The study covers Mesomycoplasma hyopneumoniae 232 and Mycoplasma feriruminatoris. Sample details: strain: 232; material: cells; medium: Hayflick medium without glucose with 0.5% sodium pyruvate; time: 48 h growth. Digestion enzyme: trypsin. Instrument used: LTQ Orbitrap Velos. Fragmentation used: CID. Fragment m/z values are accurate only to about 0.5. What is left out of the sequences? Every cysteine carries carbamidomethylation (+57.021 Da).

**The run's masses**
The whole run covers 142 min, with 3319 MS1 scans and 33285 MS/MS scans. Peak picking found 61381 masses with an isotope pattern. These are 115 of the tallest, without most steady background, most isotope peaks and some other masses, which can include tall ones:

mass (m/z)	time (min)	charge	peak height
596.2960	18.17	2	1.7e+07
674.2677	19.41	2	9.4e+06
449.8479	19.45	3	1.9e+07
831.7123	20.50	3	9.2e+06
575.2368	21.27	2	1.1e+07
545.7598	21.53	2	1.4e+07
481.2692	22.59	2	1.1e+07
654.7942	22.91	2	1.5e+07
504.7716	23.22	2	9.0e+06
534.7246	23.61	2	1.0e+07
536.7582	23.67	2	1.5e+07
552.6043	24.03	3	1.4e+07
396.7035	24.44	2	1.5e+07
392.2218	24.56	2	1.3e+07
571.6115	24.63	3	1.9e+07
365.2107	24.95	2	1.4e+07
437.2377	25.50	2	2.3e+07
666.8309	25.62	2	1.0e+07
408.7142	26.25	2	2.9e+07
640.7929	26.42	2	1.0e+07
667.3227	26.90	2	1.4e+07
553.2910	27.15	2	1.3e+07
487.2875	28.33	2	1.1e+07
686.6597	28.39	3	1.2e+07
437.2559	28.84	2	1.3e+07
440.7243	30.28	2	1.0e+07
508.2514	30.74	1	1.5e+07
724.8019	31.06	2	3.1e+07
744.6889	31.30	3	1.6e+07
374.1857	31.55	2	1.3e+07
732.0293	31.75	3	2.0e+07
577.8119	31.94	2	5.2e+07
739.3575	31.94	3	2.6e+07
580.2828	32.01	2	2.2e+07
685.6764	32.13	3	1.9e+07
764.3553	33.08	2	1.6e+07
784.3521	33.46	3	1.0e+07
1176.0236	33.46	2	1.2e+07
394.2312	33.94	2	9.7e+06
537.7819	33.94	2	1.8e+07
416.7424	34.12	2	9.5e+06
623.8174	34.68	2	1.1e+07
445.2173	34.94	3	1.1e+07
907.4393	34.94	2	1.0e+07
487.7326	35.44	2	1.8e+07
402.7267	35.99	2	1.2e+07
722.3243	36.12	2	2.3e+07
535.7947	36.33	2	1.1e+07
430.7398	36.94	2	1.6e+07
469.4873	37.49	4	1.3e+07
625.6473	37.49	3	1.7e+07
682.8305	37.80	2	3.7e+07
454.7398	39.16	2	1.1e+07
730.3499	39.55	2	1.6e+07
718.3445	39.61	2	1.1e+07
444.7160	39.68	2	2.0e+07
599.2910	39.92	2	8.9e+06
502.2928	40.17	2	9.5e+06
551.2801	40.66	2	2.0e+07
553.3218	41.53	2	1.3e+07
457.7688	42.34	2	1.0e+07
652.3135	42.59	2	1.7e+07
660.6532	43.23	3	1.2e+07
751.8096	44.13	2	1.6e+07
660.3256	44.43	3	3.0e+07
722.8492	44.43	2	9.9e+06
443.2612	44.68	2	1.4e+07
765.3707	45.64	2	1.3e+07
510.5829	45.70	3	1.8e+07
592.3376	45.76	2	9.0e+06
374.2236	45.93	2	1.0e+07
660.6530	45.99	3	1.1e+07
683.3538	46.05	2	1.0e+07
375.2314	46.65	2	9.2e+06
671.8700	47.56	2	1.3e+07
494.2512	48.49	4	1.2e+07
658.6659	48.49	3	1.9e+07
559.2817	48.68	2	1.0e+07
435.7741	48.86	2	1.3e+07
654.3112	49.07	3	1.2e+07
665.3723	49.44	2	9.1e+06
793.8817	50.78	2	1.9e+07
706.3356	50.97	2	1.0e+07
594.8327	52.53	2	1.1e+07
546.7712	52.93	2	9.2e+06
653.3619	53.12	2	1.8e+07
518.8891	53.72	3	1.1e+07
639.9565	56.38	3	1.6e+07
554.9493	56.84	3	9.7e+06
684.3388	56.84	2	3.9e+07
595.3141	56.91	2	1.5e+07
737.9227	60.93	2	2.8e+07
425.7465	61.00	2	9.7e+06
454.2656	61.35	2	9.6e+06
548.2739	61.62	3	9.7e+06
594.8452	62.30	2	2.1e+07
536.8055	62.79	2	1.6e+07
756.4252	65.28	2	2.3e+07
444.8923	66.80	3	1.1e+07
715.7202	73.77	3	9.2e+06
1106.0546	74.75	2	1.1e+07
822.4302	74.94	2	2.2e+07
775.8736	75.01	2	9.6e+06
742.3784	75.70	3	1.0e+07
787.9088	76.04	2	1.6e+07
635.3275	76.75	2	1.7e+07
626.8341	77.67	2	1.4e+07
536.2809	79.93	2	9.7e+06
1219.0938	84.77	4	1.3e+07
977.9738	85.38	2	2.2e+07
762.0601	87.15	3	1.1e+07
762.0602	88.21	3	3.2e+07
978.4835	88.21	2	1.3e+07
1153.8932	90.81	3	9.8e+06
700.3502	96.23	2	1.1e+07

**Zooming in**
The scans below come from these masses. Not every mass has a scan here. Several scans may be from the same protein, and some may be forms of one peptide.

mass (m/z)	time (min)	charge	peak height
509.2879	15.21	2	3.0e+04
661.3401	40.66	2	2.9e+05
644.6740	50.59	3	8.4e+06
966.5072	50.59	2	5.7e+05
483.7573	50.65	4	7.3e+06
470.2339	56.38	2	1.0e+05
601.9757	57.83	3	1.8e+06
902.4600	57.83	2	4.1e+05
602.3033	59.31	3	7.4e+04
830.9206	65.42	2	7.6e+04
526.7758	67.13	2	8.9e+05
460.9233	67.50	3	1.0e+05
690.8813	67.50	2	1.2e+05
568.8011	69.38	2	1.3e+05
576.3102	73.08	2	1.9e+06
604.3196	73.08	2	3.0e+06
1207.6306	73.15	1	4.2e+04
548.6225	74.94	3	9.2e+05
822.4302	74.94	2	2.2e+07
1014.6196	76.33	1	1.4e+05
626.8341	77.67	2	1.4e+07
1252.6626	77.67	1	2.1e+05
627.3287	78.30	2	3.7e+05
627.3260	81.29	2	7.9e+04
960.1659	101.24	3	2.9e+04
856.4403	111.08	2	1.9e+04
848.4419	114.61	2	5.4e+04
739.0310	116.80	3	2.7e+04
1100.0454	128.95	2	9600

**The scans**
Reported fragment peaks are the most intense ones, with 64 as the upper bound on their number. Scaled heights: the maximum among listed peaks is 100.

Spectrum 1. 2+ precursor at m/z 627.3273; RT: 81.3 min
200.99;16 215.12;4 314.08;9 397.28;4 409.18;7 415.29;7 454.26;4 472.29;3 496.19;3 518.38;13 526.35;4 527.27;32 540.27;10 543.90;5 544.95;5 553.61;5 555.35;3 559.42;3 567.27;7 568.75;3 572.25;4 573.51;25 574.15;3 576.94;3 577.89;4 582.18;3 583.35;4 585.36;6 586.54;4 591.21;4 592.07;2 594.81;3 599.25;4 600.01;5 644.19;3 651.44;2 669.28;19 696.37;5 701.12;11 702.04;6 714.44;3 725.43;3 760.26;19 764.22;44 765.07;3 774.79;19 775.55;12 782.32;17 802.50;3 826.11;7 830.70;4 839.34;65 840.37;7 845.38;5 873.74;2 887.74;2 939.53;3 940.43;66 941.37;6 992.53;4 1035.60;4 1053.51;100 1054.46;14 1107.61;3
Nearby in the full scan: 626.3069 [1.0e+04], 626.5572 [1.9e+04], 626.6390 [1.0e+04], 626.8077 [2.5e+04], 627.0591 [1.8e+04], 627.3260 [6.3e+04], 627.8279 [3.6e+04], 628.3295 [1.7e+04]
Proposed peptide: TVITGIEMFN(deam)K
Estimated probability: 99%
Source protein: Elongation factor Tu (tuf, Q600B6, Mesomycoplasma hyopneumoniae)
Assigned peaks:
mz,ion
200.99,b2
314.08,b3
397.28,b4-H2O
409.18,y3
415.29,b4
454.26,b5-H2O
472.29,b5
518.38,y9-H2O²⁺
527.27,y9²⁺
540.27,y4
567.27,b6-H2O
585.36,b6
669.28,y5
696.37,b7-H2O
714.44,b7
782.32,y6
839.34,y7
840.37,y7 isotope
845.38,b8
940.43,y8
941.37,y8 isotope
992.53,b9
1053.51,y9
1054.46,y9 isotope
1107.61,b10

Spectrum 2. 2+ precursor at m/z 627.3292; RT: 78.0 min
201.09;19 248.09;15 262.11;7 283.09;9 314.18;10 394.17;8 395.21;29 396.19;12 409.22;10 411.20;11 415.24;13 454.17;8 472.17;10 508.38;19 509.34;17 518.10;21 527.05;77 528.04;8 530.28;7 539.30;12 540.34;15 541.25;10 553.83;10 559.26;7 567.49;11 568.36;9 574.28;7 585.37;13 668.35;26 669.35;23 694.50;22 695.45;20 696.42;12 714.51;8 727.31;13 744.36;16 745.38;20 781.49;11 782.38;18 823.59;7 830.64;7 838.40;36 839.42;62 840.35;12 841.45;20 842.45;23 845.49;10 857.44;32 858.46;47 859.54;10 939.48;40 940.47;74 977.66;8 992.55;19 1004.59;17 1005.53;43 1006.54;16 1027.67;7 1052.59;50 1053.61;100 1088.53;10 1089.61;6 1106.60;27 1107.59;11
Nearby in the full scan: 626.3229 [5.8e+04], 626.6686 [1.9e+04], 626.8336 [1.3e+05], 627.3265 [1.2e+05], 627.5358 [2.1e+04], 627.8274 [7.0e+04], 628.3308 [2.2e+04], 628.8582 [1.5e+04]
The same precursor as scan 1, but 3 min earlier. Recurring here: that scan's b9, y3, y4, y5, y6, y7, y8 and y9.
Proposed peptide: TVITGIEMFN(deam)K
Estimated probability: 98%
Source protein: Elongation factor Tu (tuf, Q600B6, Mesomycoplasma hyopneumoniae)
Assigned peaks:
mz,ion
201.09,b2
262.11,y2
314.18,b3
409.22,y3
415.24,b4
454.17,b5-H2O
472.17,b5
540.34,y4
585.37,b6
669.35,y5
714.51,b7
782.38,y6
839.42,y7
840.35,y7 isotope
845.49,b8
940.47,y8
992.55,b9
1053.61,y9

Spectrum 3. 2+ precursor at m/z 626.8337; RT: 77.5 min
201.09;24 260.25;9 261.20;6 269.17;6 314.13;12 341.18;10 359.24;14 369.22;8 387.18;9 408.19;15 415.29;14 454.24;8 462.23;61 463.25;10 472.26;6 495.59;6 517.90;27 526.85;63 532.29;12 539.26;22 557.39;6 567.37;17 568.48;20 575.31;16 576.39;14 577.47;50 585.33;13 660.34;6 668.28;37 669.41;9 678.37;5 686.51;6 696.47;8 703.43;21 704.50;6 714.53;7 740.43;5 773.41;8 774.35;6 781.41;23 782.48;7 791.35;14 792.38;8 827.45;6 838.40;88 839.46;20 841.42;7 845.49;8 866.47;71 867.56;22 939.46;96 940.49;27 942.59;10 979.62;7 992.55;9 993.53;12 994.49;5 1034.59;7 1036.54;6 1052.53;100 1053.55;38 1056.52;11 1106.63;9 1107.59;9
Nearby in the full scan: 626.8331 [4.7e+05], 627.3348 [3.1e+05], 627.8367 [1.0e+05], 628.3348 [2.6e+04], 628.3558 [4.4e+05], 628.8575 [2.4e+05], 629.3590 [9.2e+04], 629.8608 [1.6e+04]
Compared with scan 1, this peptide measures about 0.99 Da lighter. Recurring here: scan 1's b3, b4, b5, b6, b7, b8, b9 and y9²⁺.
Proposed peptide: TVITGIEMFNK
Estimated probability: 99%
Source protein: Elongation factor Tu (tuf, Q600B6, Mesomycoplasma hyopneumoniae)
Assigned peaks:
mz,ion
201.09,b2
314.13,b3
387.18,a4
408.19,y3
415.29,b4
454.24,b5-H2O
472.26,b5
517.90,y9-H2O²⁺
526.85,y9²⁺
539.26,y4
557.39,a6
567.37,b6-H2O
585.33,b6
668.28,y5
669.41,y5 isotope
696.47,b7-H2O
714.53,b7
781.41,y6
782.48,y6 isotope
827.45,b8-H2O
838.40,y7
839.46,y7 isotope
845.49,b8
939.46,y8
940.49,y8 isotope
992.55,b9
1034.59,y9-H2O
1052.53,y9
1053.55,y9 isotope
1106.63,b10

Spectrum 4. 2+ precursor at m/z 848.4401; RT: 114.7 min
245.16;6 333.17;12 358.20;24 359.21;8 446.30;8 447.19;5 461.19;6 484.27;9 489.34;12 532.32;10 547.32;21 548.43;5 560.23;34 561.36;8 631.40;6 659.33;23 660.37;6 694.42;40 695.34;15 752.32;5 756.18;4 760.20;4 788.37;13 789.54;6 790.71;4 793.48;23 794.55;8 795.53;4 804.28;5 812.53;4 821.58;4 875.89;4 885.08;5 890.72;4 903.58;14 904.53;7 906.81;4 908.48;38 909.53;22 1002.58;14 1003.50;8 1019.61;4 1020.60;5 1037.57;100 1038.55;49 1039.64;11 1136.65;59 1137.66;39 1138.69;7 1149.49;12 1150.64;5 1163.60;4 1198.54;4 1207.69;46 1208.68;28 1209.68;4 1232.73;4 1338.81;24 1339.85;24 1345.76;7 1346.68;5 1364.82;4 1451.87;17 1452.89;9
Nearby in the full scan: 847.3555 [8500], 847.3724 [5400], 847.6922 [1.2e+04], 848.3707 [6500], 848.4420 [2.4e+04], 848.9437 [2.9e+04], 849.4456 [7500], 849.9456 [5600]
Proposed peptide: PFLMAVEDVFTITGR
Estimated probability: 99%
Source protein: Elongation factor Tu (tuf, Q600B6, Mesomycoplasma hyopneumoniae)
Assigned peaks:
mz,ion
245.16,b2
333.17,y3
358.20,b3
359.21,b3 isotope
446.30,y4
461.19,a4
489.34,b4
532.32,a5
547.32,y5
548.43,y5 isotope
560.23,b5
561.36,b5 isotope
631.40,a6
659.33,b6
660.37,b6 isotope
694.42,y6
695.34,y6 isotope
788.37,b7
789.54,b7 isotope
793.48,y7
794.55,y7 isotope
903.58,b8
904.53,b8 isotope
908.48,y8
909.53,y8 isotope
1002.58,b9
1003.50,b9 isotope
1019.61,y9-H2O
1020.60,y9-NH3
1037.57,y9
1038.55,y9 isotope
1136.65,y10
1137.66,y10 isotope
1149.49,b10
1150.64,b10 isotope
1207.69,y11
1208.68,y11 isotope
1232.73,b11-H2O
1338.81,y12
1339.85,y12 isotope
1345.76,b12-H2O
1346.68,b12-H2O isotope
1451.87,y13
1452.89,y13 isotope

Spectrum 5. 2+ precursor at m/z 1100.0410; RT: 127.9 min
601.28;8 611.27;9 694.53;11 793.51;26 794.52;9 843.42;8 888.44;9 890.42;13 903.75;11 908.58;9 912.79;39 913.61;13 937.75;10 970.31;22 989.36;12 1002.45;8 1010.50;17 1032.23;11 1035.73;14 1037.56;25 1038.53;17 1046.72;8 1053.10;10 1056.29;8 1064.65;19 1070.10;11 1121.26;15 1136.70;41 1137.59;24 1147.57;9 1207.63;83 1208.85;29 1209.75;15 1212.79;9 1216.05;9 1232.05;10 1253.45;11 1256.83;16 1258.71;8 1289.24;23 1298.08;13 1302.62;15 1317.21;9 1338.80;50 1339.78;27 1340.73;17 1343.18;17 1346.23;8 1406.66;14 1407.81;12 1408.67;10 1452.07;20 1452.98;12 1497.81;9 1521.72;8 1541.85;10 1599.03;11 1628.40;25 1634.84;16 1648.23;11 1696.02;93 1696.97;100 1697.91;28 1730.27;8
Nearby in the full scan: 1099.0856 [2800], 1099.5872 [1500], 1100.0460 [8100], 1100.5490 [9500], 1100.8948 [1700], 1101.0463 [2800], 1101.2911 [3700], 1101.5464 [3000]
Compared with scan 4, the neutral mass is about 503.20 Da heavier. The peaks in common include scan 4's y6, y7, y8, y9, y10, y11, y12 and y13. Moved by the same mass: that scan's b8 to 1406.66 (b12 here).
Proposed peptide: EMDKPFLMAVEDVFTITGR
Estimated probability: 99%
Source protein: Elongation factor Tu (tuf, Q600B6, Mesomycoplasma hyopneumoniae)
Assigned peaks:
mz,ion
601.28,b5
694.53,y6
793.51,y7
794.52,y7 isotope
843.42,b7-H2O
908.58,y8
912.79,y16²⁺
970.31,y17²⁺
1037.56,y9
1038.53,y9 isotope
1046.72,b9-NH3
1136.70,y10
1137.59,y10 isotope
1207.63,y11
1338.80,y12
1339.78,y12 isotope
1406.66,b12
1407.81,b12 isotope
1452.07,y13
1452.98,y13 isotope
1599.03,y14
1634.84,b14-H2O
1696.02,y15
1696.97,y15 isotope

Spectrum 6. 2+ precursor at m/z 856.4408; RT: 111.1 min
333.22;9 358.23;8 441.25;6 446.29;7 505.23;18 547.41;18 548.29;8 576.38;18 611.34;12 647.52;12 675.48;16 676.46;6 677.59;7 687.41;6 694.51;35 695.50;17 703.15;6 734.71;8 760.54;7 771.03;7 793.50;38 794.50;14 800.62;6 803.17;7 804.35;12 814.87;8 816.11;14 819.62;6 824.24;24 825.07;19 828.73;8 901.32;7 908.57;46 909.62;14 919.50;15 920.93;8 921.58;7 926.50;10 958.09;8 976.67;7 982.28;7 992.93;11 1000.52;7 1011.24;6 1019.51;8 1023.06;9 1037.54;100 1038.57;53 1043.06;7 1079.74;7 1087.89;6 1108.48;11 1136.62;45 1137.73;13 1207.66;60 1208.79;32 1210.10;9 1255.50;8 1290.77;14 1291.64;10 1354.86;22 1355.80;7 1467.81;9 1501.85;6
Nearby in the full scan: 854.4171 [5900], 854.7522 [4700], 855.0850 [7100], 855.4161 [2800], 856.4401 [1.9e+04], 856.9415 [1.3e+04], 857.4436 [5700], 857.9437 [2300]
Compared with scan 4, the neutral mass is about 16.00 Da heavier. Shared peaks include scan 4's y4, y5, y6, y7, y8, y9, y10 and y11. Shifted by that mass: scan 4's b4 to 505.23, b5 to 576.38, b6 to 675.48, b7 to 804.35, b8 to 919.50.
Proposed peptide: PFLM(ox)AVEDVFTITGR
Estimated probability: 99%
Source protein: Elongation factor Tu (tuf, Q600B6, Mesomycoplasma hyopneumoniae)
Assigned peaks:
mz,ion
333.22,y3
358.23,b3
446.29,y4
505.23,b4
547.41,y5
576.38,b5
647.52,a6
675.48,b6
694.51,y6
695.50,y6 isotope
793.50,y7
794.50,y7 isotope
804.35,b7
908.57,y8
909.62,y8 isotope
919.50,b8
1000.52,b9-H2O
1019.51,y9-H2O
1037.54,y9
1038.57,y9 isotope
1136.62,y10
1137.73,y10 isotope
1207.66,y11
1208.79,y11 isotope
1354.86,y12
1355.80,y12 isotope
1467.81,y13

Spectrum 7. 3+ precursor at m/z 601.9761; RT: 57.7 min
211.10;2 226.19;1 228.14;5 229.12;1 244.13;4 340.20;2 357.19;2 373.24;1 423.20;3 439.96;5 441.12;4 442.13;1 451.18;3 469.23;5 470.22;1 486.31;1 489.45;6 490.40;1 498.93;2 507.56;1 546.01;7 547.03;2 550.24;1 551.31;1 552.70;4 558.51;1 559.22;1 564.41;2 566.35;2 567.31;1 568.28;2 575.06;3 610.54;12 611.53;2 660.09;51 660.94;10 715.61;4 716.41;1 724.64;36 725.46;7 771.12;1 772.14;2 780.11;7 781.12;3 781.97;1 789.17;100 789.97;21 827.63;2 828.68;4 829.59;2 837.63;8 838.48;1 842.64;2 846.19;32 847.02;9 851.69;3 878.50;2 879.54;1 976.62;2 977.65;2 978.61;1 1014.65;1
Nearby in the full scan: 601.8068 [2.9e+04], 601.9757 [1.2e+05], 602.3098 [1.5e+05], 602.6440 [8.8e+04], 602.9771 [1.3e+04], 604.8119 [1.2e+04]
Proposed peptide: LNEEVEIVGYREEPK
Estimated probability: 99%
Source protein: Elongation factor Tu (tuf, Q600B6, Mesomycoplasma hyopneumoniae)
Assigned peaks:
mz,ion
228.14,b2
244.13,y2
340.20,b3-NH3
439.96,y7²⁺
469.23,b4-NH3
470.22,b4-NH3 isotope
489.45,y8²⁺
546.01,y9²⁺
610.54,y10²⁺
660.09,y11²⁺
724.64,y12²⁺
789.17,y13²⁺
846.19,y14²⁺

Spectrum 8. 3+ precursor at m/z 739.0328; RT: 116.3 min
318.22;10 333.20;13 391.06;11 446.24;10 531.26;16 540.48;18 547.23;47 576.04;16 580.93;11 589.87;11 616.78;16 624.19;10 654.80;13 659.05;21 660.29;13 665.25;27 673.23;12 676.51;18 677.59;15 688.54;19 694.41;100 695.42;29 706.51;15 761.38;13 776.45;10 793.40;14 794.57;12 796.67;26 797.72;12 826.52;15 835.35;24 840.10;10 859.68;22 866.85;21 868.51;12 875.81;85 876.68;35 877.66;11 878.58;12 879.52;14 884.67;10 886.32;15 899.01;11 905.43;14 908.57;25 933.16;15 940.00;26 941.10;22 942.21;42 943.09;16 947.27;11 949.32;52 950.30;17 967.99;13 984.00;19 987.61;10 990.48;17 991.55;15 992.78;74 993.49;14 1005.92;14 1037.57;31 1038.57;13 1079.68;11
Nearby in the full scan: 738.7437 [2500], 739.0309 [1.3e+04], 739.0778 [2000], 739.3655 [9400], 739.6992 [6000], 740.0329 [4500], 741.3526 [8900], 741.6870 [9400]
Against scan 5, this peptide measures about 16.01 Da heavier. The peaks in common include scan 5's y6, y7, y8 and y9.
Proposed peptide: EM(ox)DKPFLMAVEDVFTITGR
Estimated probability: 80%
Alternatives: EMDKPFLM(ox)AVEDVFTITGR [15%]
Same sequence; the site is what is uncertain.
Source protein: Elongation factor Tu (tuf, Q600B6, Mesomycoplasma hyopneumoniae)
Assigned peaks for the leading candidate:
mz,ion
333.20,y3
446.24,y4
540.48,b9²⁺
547.23,y5
589.87,b10²⁺
694.41,y6
695.42,y6 isotope
761.38,b13²⁺
776.45,y7-NH3
793.40,y7
908.57,y8
942.21,b16²⁺
990.48,b8-H2O
992.78,b17²⁺
1037.57,y9
1038.57,y9 isotope

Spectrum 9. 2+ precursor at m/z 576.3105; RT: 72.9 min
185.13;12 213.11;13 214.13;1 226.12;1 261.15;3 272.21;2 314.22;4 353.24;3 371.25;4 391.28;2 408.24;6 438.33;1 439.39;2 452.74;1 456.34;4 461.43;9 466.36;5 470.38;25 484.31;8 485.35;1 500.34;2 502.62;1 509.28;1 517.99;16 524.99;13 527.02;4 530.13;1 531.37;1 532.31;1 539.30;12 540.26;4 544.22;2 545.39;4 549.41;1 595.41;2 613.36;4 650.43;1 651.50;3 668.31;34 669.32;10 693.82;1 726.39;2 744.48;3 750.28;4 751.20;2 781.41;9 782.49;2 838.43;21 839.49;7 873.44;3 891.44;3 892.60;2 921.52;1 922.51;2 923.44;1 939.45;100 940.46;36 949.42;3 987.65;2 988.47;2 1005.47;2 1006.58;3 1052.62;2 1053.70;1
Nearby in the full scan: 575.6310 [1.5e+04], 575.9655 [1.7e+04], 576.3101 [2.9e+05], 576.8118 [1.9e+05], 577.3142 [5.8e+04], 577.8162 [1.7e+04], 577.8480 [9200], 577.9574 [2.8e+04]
Relative to scan 3, the neutral mass is about 101.05 Da lighter. Recurring here: that scan's y3, y4, y5, y6, y7, y8 and y9²⁺. Shifted by that mass: that scan's b3 to 213.11 (b2 here), b4 to 314.22 (b3 here), b5 to 371.25 (b4 here), b6 to 484.31 (b5 here), b7 to 613.36 (b6 here).
Proposed peptide: VITGIEMFNK
Estimated probability: 99%
Source protein: Elongation factor Tu (tuf, Q600B6, Mesomycoplasma hyopneumoniae)
Assigned peaks:
mz,ion
185.13,a2
213.11,b2
261.15,y2
314.22,b3
353.24,b4-H2O
371.25,b4
408.24,y3
456.34,a5
461.43,y8-H2O²⁺
466.36,b5-H2O
470.38,y8²⁺
484.31,b5
485.35,b5 isotope
517.99,y9-H2O²⁺
527.02,y9²⁺
539.30,y4
540.26,y4 isotope
595.41,b6-H2O
613.36,b6
668.31,y5
669.32,y5 isotope
726.39,b7-H2O
744.48,b7
781.41,y6
782.49,y6 isotope
838.43,y7
839.49,y7 isotope
873.44,b8-H2O
891.44,b8
892.60,b8 isotope
939.45,y8
940.46,y8 isotope
988.47,b9-NH3
1005.47,b9

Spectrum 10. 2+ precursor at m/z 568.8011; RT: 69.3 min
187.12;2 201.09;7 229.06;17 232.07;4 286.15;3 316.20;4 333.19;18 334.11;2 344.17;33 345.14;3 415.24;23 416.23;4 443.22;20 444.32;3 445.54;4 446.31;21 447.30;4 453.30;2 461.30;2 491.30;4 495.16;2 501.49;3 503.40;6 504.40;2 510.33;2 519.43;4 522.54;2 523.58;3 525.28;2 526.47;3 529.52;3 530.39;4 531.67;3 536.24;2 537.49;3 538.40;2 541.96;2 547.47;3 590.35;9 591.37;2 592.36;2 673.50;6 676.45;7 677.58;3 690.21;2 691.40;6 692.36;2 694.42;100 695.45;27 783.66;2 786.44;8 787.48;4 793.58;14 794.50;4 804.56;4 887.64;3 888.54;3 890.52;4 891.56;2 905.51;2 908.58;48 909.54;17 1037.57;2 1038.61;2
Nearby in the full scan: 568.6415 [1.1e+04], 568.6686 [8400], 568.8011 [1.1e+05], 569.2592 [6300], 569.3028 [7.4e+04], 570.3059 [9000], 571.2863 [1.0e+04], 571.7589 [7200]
Relative to scan 4, this peptide measures about 559.28 Da lighter. Shared peaks include scan 4's y3, y4, y5, y6, y7, y8 and y9. Moved by the same mass: scan 4's b7 to 229.06 (b2 here), b8 to 344.17 (b3 here), b9 to 443.22 (b4 here), b10 to 590.35 (b5 here).
Proposed peptide: VEDVFTITGR
Estimated probability: 99%
Source protein: Elongation factor Tu (tuf, Q600B6, Mesomycoplasma hyopneumoniae)
Assigned peaks:
mz,ion
201.09,a2
229.06,b2
232.07,y2
333.19,y3
344.17,b3
415.24,a4
443.22,b4
444.32,b4 isotope
446.31,y4
447.30,y4 isotope
530.39,y5-NH3
547.47,y5
590.35,b5
591.37,b5 isotope
676.45,y6-H2O
677.58,y6-H2O isotope
691.40,b6
692.36,b6 isotope
694.42,y6
695.45,y6 isotope
786.44,b7-H2O
787.48,b7-H2O isotope
793.58,y7
794.50,y7 isotope
804.56,b7
890.52,y8-H2O
905.51,b8
908.58,y8
909.54,y8 isotope
1037.57,y9

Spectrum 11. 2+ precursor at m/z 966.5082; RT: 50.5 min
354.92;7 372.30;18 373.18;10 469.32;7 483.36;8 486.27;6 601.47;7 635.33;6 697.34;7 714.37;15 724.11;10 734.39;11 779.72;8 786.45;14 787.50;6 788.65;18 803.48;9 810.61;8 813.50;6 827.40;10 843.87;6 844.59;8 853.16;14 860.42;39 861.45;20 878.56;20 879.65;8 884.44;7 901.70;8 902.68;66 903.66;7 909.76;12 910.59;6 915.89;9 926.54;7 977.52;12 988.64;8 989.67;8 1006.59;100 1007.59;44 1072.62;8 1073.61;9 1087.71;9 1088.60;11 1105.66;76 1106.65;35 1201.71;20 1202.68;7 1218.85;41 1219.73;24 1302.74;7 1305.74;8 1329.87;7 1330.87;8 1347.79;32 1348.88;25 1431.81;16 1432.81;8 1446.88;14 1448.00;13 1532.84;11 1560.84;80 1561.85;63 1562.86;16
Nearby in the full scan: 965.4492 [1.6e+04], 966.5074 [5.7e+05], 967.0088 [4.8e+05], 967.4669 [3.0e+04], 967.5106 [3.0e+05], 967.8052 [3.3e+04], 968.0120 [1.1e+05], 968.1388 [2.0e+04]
Relative to scan 7, the neutral mass is about 128.10 Da heavier. Shifted by that mass, divided by the ion's charge: scan 7's y2 to 372.30 (y3 here), y11²⁺ to 724.11 (y12²⁺ here), y12²⁺ to 788.65 (y13²⁺ here), y13²⁺ to 853.16 (y14²⁺ here).
Proposed peptide: LNEEVEIVGYREEPKK
Estimated probability: 99%
Source protein: Elongation factor Tu (tuf, Q600B6, Mesomycoplasma hyopneumoniae)
Assigned peaks:
mz,ion
372.30,y3
469.32,b4-NH3
483.36,y4-H2O
486.27,b4
697.34,b6-NH3
714.37,b6
724.11,y12²⁺
786.45,y6
787.50,y6 isotope
788.65,y13²⁺
827.40,b7
853.16,y14²⁺
926.54,b8
988.64,y8-H2O
1006.59,y8
1007.59,y8 isotope
1087.71,y9-H2O
1088.60,y9-NH3
1105.66,y9
1106.65,y9 isotope
1201.71,y10-NH3
1202.68,y10-NH3 isotope
1218.85,y10
1219.73,y10 isotope
1302.74,b11
1329.87,y11-H2O
1347.79,y11
1348.88,y11 isotope
1431.81,b12
1432.81,b12 isotope
1446.88,y12
1448.00,y12 isotope
1532.84,a13
1560.84,b13
1561.85,b13 isotope

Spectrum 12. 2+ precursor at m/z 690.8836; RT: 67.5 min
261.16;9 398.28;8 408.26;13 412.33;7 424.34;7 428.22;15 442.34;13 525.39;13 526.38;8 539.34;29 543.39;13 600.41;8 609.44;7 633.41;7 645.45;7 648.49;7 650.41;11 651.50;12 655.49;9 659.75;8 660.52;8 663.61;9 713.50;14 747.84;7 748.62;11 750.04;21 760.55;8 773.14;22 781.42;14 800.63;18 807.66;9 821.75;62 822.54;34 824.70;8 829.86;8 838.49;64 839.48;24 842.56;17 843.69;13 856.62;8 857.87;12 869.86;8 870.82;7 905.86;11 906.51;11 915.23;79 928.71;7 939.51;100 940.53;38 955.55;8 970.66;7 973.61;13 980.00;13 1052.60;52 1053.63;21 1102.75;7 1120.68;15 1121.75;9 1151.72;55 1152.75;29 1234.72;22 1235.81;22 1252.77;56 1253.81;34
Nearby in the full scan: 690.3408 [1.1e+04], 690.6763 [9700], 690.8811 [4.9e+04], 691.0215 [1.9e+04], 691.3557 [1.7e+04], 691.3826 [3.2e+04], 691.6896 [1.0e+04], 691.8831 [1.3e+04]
Against scan 3, this peptide measures about 128.10 Da heavier. Recurring here: that scan's y3, y4, y6, y7, y8 and y9. Shifted by that mass: scan 3's b3 to 442.34 (b4 here), b4 to 543.39 (b5 here), b5 to 600.41 (b6 here), b6 to 713.50 (b7 here), b7 to 842.56 (b8 here).
Proposed peptide: KTVITGIEMFNK
Estimated probability: 99%
Source protein: Elongation factor Tu (tuf, Q600B6, Mesomycoplasma hyopneumoniae)
Assigned peaks:
mz,ion
261.16,y2
408.26,y3
424.34,b4-H2O
442.34,b4
525.39,b5-H2O
539.34,y4
543.39,b5
600.41,b6
650.41,y5-H2O
713.50,b7
781.42,y6
838.49,y7
839.48,y7 isotope
842.56,b8
939.51,y8
940.53,y8 isotope
955.55,b9-H2O
973.61,b9
1052.60,y9
1053.63,y9 isotope
1102.75,b10-H2O
1120.68,b10
1121.75,b10 isotope
1151.72,y10
1152.75,y10 isotope
1234.72,b11
1252.77,y11
1253.81,y11 isotope

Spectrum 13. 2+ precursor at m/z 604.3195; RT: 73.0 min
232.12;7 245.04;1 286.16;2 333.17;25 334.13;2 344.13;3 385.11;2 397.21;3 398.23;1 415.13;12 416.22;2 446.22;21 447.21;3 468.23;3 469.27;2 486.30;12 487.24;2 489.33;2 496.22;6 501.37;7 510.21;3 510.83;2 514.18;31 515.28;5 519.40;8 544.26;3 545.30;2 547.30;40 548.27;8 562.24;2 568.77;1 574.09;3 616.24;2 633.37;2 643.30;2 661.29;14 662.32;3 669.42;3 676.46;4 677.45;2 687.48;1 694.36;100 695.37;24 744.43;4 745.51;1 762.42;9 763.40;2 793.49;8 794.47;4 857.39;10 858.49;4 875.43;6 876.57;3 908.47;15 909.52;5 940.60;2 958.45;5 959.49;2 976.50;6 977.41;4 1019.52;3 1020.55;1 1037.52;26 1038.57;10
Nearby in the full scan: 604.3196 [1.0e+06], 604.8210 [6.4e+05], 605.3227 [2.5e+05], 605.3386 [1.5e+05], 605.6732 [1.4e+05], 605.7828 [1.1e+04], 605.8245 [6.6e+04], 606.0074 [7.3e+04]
Against scan 10, this peptide measures about 71.04 Da heavier. The peaks in common include that scan's y2, y3, y4, y5, y6, y7, y8 and y9. Shifted by that mass: that scan's b3 to 415.13 (b4 here), b4 to 514.18 (b5 here), b5 to 661.29 (b6 here), b6 to 762.42 (b7 here), b7 to 875.43 (b8 here).
Proposed peptide: AVEDVFTITGR
Estimated probability: 99%
Source protein: Elongation factor Tu (tuf, Q600B6, Mesomycoplasma hyopneumoniae)
Assigned peaks:
mz,ion
232.12,y2
333.17,y3
415.13,b4
416.22,b4 isotope
446.22,y4
447.21,y4 isotope
486.30,a5
496.22,b5-H2O
514.18,b5
515.28,b5 isotope
519.40,y9²⁺
547.30,y5
548.27,y5 isotope
643.30,b6-H2O
661.29,b6
662.32,b6 isotope
694.36,y6
695.37,y6 isotope
744.43,b7-H2O
745.51,b7-H2O isotope
762.42,b7
763.40,b7 isotope
793.49,y7
794.47,y7 isotope
857.39,b8-H2O
858.49,b8-H2O isotope
875.43,b8
876.57,b8 isotope
908.47,y8
909.52,y8 isotope
958.45,b9-H2O
976.50,b9
977.41,b9 isotope
1019.52,y9-H2O
1037.52,y9
1038.57,y9 isotope

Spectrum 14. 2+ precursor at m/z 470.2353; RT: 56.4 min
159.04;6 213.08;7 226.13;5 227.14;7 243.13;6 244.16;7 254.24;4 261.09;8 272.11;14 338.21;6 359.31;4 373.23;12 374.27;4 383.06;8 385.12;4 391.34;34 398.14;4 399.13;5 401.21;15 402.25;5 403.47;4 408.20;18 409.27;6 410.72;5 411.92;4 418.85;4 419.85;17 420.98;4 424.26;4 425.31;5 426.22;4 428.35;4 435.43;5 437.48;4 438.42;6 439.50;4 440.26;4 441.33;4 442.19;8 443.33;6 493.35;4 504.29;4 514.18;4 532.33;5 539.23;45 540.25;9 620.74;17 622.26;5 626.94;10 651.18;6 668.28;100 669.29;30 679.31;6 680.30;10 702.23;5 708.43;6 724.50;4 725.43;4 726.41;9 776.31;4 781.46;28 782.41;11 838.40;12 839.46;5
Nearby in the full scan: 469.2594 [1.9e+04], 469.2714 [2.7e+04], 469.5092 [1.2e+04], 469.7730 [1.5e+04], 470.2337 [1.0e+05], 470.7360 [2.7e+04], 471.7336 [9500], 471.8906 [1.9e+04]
Relative to scan 9, the neutral mass is about 212.15 Da lighter. The peaks in common include scan 9's y2, y3, y4, y5, y6 and y7. Moved by the same mass: that scan's b4 to 159.04 (b2 here), b5 to 272.11 (b3 here), b6 to 401.21 (b4 here), b7 to 532.33 (b5 here), b8 to 679.31 (b6 here).
Proposed peptide: TGIEMFNK
Estimated probability: 99%
Source protein: Elongation factor Tu (tuf, Q600B6, Mesomycoplasma hyopneumoniae)
Assigned peaks:
mz,ion
159.04,b2
243.13,y2-H2O
261.09,y2
272.11,b3
373.23,a4
391.34,y6²⁺
401.21,b4
402.25,b4 isotope
408.20,y3
409.27,y3 isotope
419.85,y7²⁺
514.18,b5-H2O
532.33,b5
539.23,y4
540.25,y4 isotope
668.28,y5
669.29,y5 isotope
679.31,b6
776.31,b7-NH3
781.46,y6
782.41,y6 isotope
838.40,y7
839.46,y7 isotope

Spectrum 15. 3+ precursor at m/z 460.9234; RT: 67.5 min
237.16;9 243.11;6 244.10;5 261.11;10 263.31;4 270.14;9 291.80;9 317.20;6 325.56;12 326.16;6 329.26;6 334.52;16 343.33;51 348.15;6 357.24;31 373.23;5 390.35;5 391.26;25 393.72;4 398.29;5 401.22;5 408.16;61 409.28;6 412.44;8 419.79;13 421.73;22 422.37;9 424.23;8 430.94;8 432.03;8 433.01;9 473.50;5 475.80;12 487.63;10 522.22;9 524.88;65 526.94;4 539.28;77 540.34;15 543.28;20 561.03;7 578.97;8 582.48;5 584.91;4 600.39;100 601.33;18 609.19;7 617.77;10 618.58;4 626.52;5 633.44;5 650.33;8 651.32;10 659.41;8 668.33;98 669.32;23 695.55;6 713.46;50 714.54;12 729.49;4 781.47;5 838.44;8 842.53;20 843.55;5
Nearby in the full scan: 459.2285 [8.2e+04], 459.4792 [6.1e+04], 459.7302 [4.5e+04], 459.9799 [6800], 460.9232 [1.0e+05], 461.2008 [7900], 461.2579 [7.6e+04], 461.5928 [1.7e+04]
The same neutral mass as scan 12, at another charge and at about the same time. Recurring here: that scan's b6, b7, b8, y2, y3, y4, y6 and y7.
Proposed peptide: KTVITGIEMFNK
Estimated probability: 99%
Source protein: Elongation factor Tu (tuf, Q600B6, Mesomycoplasma hyopneumoniae)
Assigned peaks:
mz,ion
243.11,y2-H2O
261.11,y2
270.14,y4²⁺
291.80,b6-H2O²⁺
329.26,b3
357.24,b7²⁺
391.26,y6²⁺ or y3-NH3
408.16,y3
409.28,y3 isotope
419.79,y7²⁺
421.73,b8²⁺
424.23,b4-H2O
487.63,b9²⁺
522.22,y4-NH3
526.94,y9²⁺
539.28,y4
540.34,y4 isotope
543.28,b5
600.39,b6
601.33,b6 isotope
617.77,b11²⁺ or y11-H2O²⁺
650.33,y5-H2O
651.32,y5-NH3
668.33,y5
669.32,y5 isotope
713.46,b7
714.54,b7 isotope
781.47,y6
838.44,y7
842.53,b8
843.55,b8 isotope

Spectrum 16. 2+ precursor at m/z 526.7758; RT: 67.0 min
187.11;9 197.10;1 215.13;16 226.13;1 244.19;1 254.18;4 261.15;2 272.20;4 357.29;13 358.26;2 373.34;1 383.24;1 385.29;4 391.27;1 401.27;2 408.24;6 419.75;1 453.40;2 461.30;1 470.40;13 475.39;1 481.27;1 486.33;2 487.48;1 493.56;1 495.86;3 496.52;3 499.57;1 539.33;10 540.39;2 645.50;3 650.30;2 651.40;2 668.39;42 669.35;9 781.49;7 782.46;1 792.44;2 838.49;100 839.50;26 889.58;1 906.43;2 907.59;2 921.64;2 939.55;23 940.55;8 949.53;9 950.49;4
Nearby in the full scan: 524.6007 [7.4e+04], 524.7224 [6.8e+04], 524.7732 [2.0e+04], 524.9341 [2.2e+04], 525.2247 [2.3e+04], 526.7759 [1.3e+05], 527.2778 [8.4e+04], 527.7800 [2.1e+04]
Against scan 9, this peptide measures about 99.07 Da lighter. Recurring here: that scan's y2, y3, y4, y5, y6, y7, y8 and y8²⁺. Shifted by that mass: scan 9's b3 to 215.13 (b2 here), b4 to 272.20 (b3 here), b5 to 385.29 (b4 here), b7 to 645.50 (b6 here), b8 to 792.44 (b7 here).
Proposed peptide: ITGIEMFNK
Estimated probability: 99%
Source protein: Elongation factor Tu (tuf, Q600B6, Mesomycoplasma hyopneumoniae)
Assigned peaks:
mz,ion
187.11,a2
215.13,b2
254.18,b3-H2O
261.15,y2
272.20,b3
357.29,a4
385.29,b4
408.24,y3
470.40,y8²⁺
486.33,a5
539.33,y4
540.39,y4 isotope
645.50,b6
668.39,y5
669.35,y5 isotope
781.49,y6
782.46,y6 isotope
792.44,b7
838.49,y7
839.50,y7 isotope
906.43,b8
939.55,y8
940.55,y8 isotope

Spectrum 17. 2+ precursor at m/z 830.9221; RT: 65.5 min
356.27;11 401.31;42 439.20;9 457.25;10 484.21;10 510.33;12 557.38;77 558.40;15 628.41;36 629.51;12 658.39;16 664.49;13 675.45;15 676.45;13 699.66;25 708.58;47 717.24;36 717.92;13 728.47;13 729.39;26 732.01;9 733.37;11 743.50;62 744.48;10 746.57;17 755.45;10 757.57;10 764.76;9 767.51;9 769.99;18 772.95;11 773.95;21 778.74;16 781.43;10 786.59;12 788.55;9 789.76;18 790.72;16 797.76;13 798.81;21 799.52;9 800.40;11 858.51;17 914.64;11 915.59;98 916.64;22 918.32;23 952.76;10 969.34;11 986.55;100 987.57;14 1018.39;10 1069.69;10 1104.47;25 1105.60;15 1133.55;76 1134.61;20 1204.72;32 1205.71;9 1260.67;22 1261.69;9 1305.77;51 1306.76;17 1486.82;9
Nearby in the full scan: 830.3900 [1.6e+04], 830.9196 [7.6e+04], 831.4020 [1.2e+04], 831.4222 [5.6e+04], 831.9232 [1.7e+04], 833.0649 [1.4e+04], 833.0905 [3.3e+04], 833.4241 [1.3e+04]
Proposed peptide: NLQTAM(ox)AGDN(deam)AGVLLR
Estimated probability: 98%
Source protein: Elongation factor Tu (tuf, Q600B6, Mesomycoplasma hyopneumoniae)
Assigned peaks:
mz,ion
356.27,b3
401.31,y3
439.20,b4-H2O
457.25,b4
510.33,b5-H2O
557.38,y5
558.40,y5 isotope
628.41,y6
629.51,y6 isotope
658.39,b6-NH3
675.45,b6
708.58,y14-H2O²⁺
717.24,y14²⁺
729.39,b7-NH3
743.50,y7
744.48,y7 isotope
773.95,y15²⁺
858.51,y8
915.59,y9
916.64,y9 isotope
918.32,b9
986.55,y10
987.57,y10 isotope
1104.47,b11
1105.60,b11 isotope
1133.55,y11
1134.61,y11 isotope
1204.72,y12
1205.71,y12 isotope
1260.67,b13
1261.69,b13 isotope
1305.77,y13
1306.76,y13 isotope
1486.82,b15

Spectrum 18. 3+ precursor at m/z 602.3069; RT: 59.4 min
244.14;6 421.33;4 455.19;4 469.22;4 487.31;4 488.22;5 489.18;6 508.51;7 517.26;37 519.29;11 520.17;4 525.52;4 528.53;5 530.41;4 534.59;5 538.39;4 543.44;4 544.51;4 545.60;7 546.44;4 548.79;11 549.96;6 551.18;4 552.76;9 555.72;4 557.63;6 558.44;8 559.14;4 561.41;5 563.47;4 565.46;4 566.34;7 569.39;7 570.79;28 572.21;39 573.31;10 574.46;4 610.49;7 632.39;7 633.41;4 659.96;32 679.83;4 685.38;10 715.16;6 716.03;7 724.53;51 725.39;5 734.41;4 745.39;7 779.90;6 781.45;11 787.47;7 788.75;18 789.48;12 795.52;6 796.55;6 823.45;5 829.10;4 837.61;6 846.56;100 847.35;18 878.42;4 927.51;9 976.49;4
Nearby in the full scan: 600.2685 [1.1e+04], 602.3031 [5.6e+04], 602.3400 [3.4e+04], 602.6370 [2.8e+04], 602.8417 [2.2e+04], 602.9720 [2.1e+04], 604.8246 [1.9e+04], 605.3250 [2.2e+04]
Against scan 7, this peptide measures about 0.99 Da heavier. Shared peaks include scan 7's y2, y10²⁺, y11²⁺, y12²⁺, y13²⁺ and y14²⁺.
Proposed peptide: LN(deam)EEVEIVGYREEPK
Estimated probability: 95%
Source protein: Elongation factor Tu (tuf, Q600B6, Mesomycoplasma hyopneumoniae)
Assigned peaks:
mz,ion
244.14,y2
469.22,b4-H2O
487.31,b4
610.49,y10²⁺
659.96,y11²⁺
724.53,y12²⁺
781.45,b13²⁺
788.75,y13²⁺
846.56,y14²⁺
878.42,y7
927.51,b8

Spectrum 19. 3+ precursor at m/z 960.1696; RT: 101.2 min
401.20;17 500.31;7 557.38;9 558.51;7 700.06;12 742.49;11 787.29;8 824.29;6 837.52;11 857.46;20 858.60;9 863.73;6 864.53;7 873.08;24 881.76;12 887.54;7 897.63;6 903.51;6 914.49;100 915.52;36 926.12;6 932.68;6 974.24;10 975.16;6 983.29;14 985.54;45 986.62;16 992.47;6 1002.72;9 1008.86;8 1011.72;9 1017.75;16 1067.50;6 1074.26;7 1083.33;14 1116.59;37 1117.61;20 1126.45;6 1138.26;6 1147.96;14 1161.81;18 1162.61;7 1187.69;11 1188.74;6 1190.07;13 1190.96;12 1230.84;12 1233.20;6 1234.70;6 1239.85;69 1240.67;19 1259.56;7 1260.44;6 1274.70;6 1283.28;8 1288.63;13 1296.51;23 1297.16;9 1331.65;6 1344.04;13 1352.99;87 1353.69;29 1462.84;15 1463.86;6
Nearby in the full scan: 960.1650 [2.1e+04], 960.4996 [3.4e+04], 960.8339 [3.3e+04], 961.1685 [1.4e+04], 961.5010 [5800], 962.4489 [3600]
Proposed peptide: TVITGIEMFNKN(deam)LQTAMAGDNAGVLLR
Estimated probability: 80%
Alternatives: TVITGIEMFN(deam)KNLQTAMAGDNAGVLLR [15%]
Same sequence; the site is what is uncertain.
Source protein: Elongation factor Tu (tuf, Q600B6, Mesomycoplasma hyopneumoniae)
Assigned peaks for the leading candidate:
mz,ion
401.20,y3
500.31,y4
557.38,y5
700.06,y14-H2O²⁺
742.49,y7
837.52,b15-H2O²⁺
857.46,y8
858.60,y8 isotope
873.08,b16-H2O²⁺
881.76,b16²⁺
914.49,y9
915.52,y9 isotope
983.29,b18²⁺
985.54,y10
986.62,y10 isotope
992.47,b9
1002.72,b19-H2O²⁺
1011.72,b19²⁺
1017.75,y19²⁺
1083.33,y20²⁺
1116.59,y11
1117.61,y11 isotope
1147.96,y21²⁺
1161.81,b22²⁺
1187.69,y12
1188.74,y12 isotope
1190.07,b23²⁺
1230.84,b24-H2O²⁺
1234.70,b11
1239.85,b24²⁺
1283.28,y24²⁺
1288.63,y13
1296.51,b25²⁺
1331.65,b12-H2O
1352.99,b26²⁺
1462.84,b13
1463.86,b13 isotope

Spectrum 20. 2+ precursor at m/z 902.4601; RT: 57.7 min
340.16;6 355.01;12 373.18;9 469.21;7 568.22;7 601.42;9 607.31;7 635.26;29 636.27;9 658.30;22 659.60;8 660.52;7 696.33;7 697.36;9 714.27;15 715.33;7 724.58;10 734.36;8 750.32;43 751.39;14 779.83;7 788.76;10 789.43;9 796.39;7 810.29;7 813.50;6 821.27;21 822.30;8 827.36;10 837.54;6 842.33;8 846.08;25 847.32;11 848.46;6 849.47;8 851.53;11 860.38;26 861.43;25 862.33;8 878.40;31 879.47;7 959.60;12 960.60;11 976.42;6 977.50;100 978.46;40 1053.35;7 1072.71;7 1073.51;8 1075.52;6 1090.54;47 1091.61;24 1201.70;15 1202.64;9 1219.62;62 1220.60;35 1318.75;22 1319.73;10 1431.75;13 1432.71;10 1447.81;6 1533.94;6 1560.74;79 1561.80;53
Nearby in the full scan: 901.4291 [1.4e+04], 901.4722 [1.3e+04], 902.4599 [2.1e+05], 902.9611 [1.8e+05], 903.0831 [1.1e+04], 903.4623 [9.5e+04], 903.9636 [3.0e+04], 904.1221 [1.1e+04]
Compared with scan 18, the neutral mass is about 0.99 Da lighter. The peaks in common include scan 18's y7, y12²⁺ and y14²⁺.
Proposed peptide: LNEEVEIVGYREEPK
Estimated probability: 99%
Source protein: Elongation factor Tu (tuf, Q600B6, Mesomycoplasma hyopneumoniae)
Assigned peaks:
mz,ion
340.16,b3-NH3
373.18,y3
469.21,b4-NH3
568.22,b5-NH3
601.42,y10-H2O²⁺
658.30,y5
696.33,b6-H2O
697.36,b6-NH3
714.27,b6
715.33,b6 isotope
724.58,y12²⁺
779.83,y13-H2O²⁺
810.29,b7-NH3
821.27,y6
822.30,y6 isotope
827.36,b7
846.08,y14²⁺
860.38,y7-H2O
878.40,y7
879.47,y7 isotope
977.50,y8
978.46,y8 isotope
1073.51,y9-NH3
1090.54,y9
1091.61,y9 isotope
1201.70,y10-H2O
1202.64,y10-H2O isotope
1219.62,y10
1220.60,y10 isotope
1318.75,y11
1319.73,y11 isotope
1431.75,b12
1432.71,b12 isotope
1447.81,y12
1560.74,b13
1561.80,b13 isotope

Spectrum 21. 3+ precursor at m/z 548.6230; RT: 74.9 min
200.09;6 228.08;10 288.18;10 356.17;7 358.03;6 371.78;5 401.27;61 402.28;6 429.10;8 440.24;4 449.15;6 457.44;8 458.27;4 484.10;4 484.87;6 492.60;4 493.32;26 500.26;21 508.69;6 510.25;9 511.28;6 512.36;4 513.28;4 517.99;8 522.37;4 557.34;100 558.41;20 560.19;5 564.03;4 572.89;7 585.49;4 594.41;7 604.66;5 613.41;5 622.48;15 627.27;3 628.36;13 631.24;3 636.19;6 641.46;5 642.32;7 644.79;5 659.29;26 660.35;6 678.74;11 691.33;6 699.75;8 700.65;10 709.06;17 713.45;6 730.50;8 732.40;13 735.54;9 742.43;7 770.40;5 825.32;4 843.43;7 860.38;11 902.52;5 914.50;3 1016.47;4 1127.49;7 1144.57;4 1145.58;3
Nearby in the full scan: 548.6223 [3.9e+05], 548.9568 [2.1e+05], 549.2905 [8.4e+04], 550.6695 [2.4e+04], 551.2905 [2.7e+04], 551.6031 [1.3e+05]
Compared with scan 17, this peptide measures about 16.98 Da lighter. The peaks in common include that scan's b3, y3, y5 and y6. Shifted by that mass, divided by the ion's charge: scan 17's y14²⁺ to 709.06.
Proposed peptide: NLQTAMAGDNAGVLLR
Estimated probability: 99%
Source protein: Elongation factor Tu (tuf, Q600B6, Mesomycoplasma hyopneumoniae)
Assigned peaks:
mz,ion
200.09,a2
228.08,b2
288.18,y2
356.17,b3
401.27,y3
402.28,y3 isotope
440.24,b4-NH3
493.32,y10²⁺
500.26,y4 or a5
508.69,b10²⁺
510.25,b5-H2O
557.34,y5
558.41,y5 isotope
572.89,b12²⁺
594.41,y12²⁺
622.48,b13²⁺
628.36,y6
642.32,b6-NH3
644.79,y13²⁺
659.29,b6
660.35,b6 isotope
678.74,b14²⁺
709.06,y14²⁺
735.54,b15²⁺
742.43,y7
902.52,b9
914.50,y9
1016.47,b10
1127.49,b12-NH3
1144.57,b12
1145.58,b12 isotope

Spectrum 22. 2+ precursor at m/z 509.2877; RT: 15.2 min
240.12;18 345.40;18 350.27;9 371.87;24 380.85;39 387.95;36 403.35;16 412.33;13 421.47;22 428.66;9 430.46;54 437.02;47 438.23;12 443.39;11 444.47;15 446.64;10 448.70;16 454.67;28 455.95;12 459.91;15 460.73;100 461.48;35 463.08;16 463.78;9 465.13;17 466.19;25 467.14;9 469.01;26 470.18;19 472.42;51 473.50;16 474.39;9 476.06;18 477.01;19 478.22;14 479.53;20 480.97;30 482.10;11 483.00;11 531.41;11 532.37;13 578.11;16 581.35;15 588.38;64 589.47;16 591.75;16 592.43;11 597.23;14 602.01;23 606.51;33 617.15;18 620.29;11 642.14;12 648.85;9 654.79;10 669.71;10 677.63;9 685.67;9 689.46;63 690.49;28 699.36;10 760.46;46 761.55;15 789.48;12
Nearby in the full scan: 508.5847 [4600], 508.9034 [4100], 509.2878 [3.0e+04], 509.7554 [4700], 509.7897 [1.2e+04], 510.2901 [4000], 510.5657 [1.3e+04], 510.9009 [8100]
Proposed peptide: GTVATGKVER
Estimated probability: 80%
Source protein: Elongation factor Tu (tuf, Q600B6, Mesomycoplasma hyopneumoniae), if the peptide is right
Assigned peaks:
mz,ion
240.12,b3-H2O
345.40,y6²⁺
380.85,y7²⁺
403.35,y3
412.33,b5-H2O
430.46,y8²⁺ or b5
480.97,y9²⁺
531.41,y4
588.38,y5
589.47,y5 isotope
689.46,y6
690.49,y6 isotope
760.46,y7
761.55,y7 isotope

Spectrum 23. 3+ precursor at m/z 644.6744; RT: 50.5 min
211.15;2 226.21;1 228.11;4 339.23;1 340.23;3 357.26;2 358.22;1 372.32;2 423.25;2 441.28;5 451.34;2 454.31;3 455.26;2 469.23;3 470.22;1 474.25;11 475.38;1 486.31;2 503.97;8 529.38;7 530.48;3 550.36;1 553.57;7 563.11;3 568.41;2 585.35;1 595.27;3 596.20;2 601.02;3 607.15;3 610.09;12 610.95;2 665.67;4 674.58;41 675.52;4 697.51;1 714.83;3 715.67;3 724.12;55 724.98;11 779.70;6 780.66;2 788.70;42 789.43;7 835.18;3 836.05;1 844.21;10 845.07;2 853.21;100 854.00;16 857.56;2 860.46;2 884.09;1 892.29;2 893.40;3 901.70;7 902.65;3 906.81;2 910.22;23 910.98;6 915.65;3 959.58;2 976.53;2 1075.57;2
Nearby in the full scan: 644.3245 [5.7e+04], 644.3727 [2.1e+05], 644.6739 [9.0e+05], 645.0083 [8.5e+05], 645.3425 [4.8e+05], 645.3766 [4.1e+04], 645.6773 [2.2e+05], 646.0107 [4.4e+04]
Same neutral mass as scan 11, at another charge and at about the same time. The peaks in common include scan 11's y3, y12²⁺, y13²⁺ and y14²⁺.
Proposed peptide: LNEEVEIVGYREEPKK
Estimated probability: 99%
Source protein: Elongation factor Tu (tuf, Q600B6, Mesomycoplasma hyopneumoniae)
Assigned peaks:
mz,ion
228.11,b2
340.23,b3-NH3
357.26,b3
372.32,y3
469.23,b4-NH3
470.22,b4-NH3 isotope
503.97,y8²⁺
553.57,y9²⁺
610.09,y10²⁺
674.58,y11²⁺
724.12,y12²⁺
788.70,y13²⁺
844.21,y14-H2O²⁺
853.21,y14²⁺
893.40,b15²⁺
910.22,y15²⁺

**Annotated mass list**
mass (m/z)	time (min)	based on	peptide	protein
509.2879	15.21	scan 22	GTVATGKVER (uncertain)	tuf, if the peptide is right
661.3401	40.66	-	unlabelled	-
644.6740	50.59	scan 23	LNEEVEIVGYREEPKK	tuf
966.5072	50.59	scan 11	LNEEVEIVGYREEPKK	tuf
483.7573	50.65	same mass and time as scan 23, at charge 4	LNEEVEIVGYREEPKK	tuf
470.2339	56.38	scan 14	TGIEMFNK	tuf
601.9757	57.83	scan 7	LNEEVEIVGYREEPK	tuf
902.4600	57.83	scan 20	LNEEVEIVGYREEPK	tuf
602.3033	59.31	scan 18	LN(deam)EEVEIVGYREEPK	tuf
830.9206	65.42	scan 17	NLQTAM(ox)AGDN(deam)AGVLLR	tuf
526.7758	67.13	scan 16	ITGIEMFNK	tuf
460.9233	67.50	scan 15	KTVITGIEMFNK	tuf
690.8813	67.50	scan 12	KTVITGIEMFNK	tuf
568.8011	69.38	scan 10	VEDVFTITGR	tuf
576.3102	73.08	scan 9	VITGIEMFNK	tuf
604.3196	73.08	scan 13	AVEDVFTITGR	tuf
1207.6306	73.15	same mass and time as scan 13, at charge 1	AVEDVFTITGR	tuf
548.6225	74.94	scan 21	NLQTAMAGDNAGVLLR	tuf
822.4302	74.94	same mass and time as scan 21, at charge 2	NLQTAMAGDNAGVLLR	tuf
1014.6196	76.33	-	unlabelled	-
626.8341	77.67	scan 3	TVITGIEMFNK	tuf
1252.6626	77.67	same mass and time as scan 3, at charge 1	TVITGIEMFNK	tuf
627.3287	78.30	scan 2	TVITGIEMFN(deam)K	tuf
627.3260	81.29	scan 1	TVITGIEMFN(deam)K	tuf
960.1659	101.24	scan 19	TVITGIEMFNKN(deam)LQTAMAGDNAGVLLR (site uncertain)	tuf
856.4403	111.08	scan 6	PFLM(ox)AVEDVFTITGR	tuf
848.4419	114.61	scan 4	PFLMAVEDVFTITGR	tuf
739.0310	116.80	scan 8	EM(ox)DKPFLMAVEDVFTITGR (site uncertain)	tuf
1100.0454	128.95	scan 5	EMDKPFLMAVEDVFTITGR	tuf

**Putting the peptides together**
- Scans 1, 2, 3, 4, 5, 6, 7, 8, 9, 10, 11, 12, 13, 14, 15, 16, 17, 18, 19, 20, 21 and 23: 13 peptides of Elongation factor Tu (tuf, Q600B6, Mesomycoplasma hyopneumoniae). These scans cover residues 213-231 and 246-288 of its 402 residues. Scan 22 may belong here too.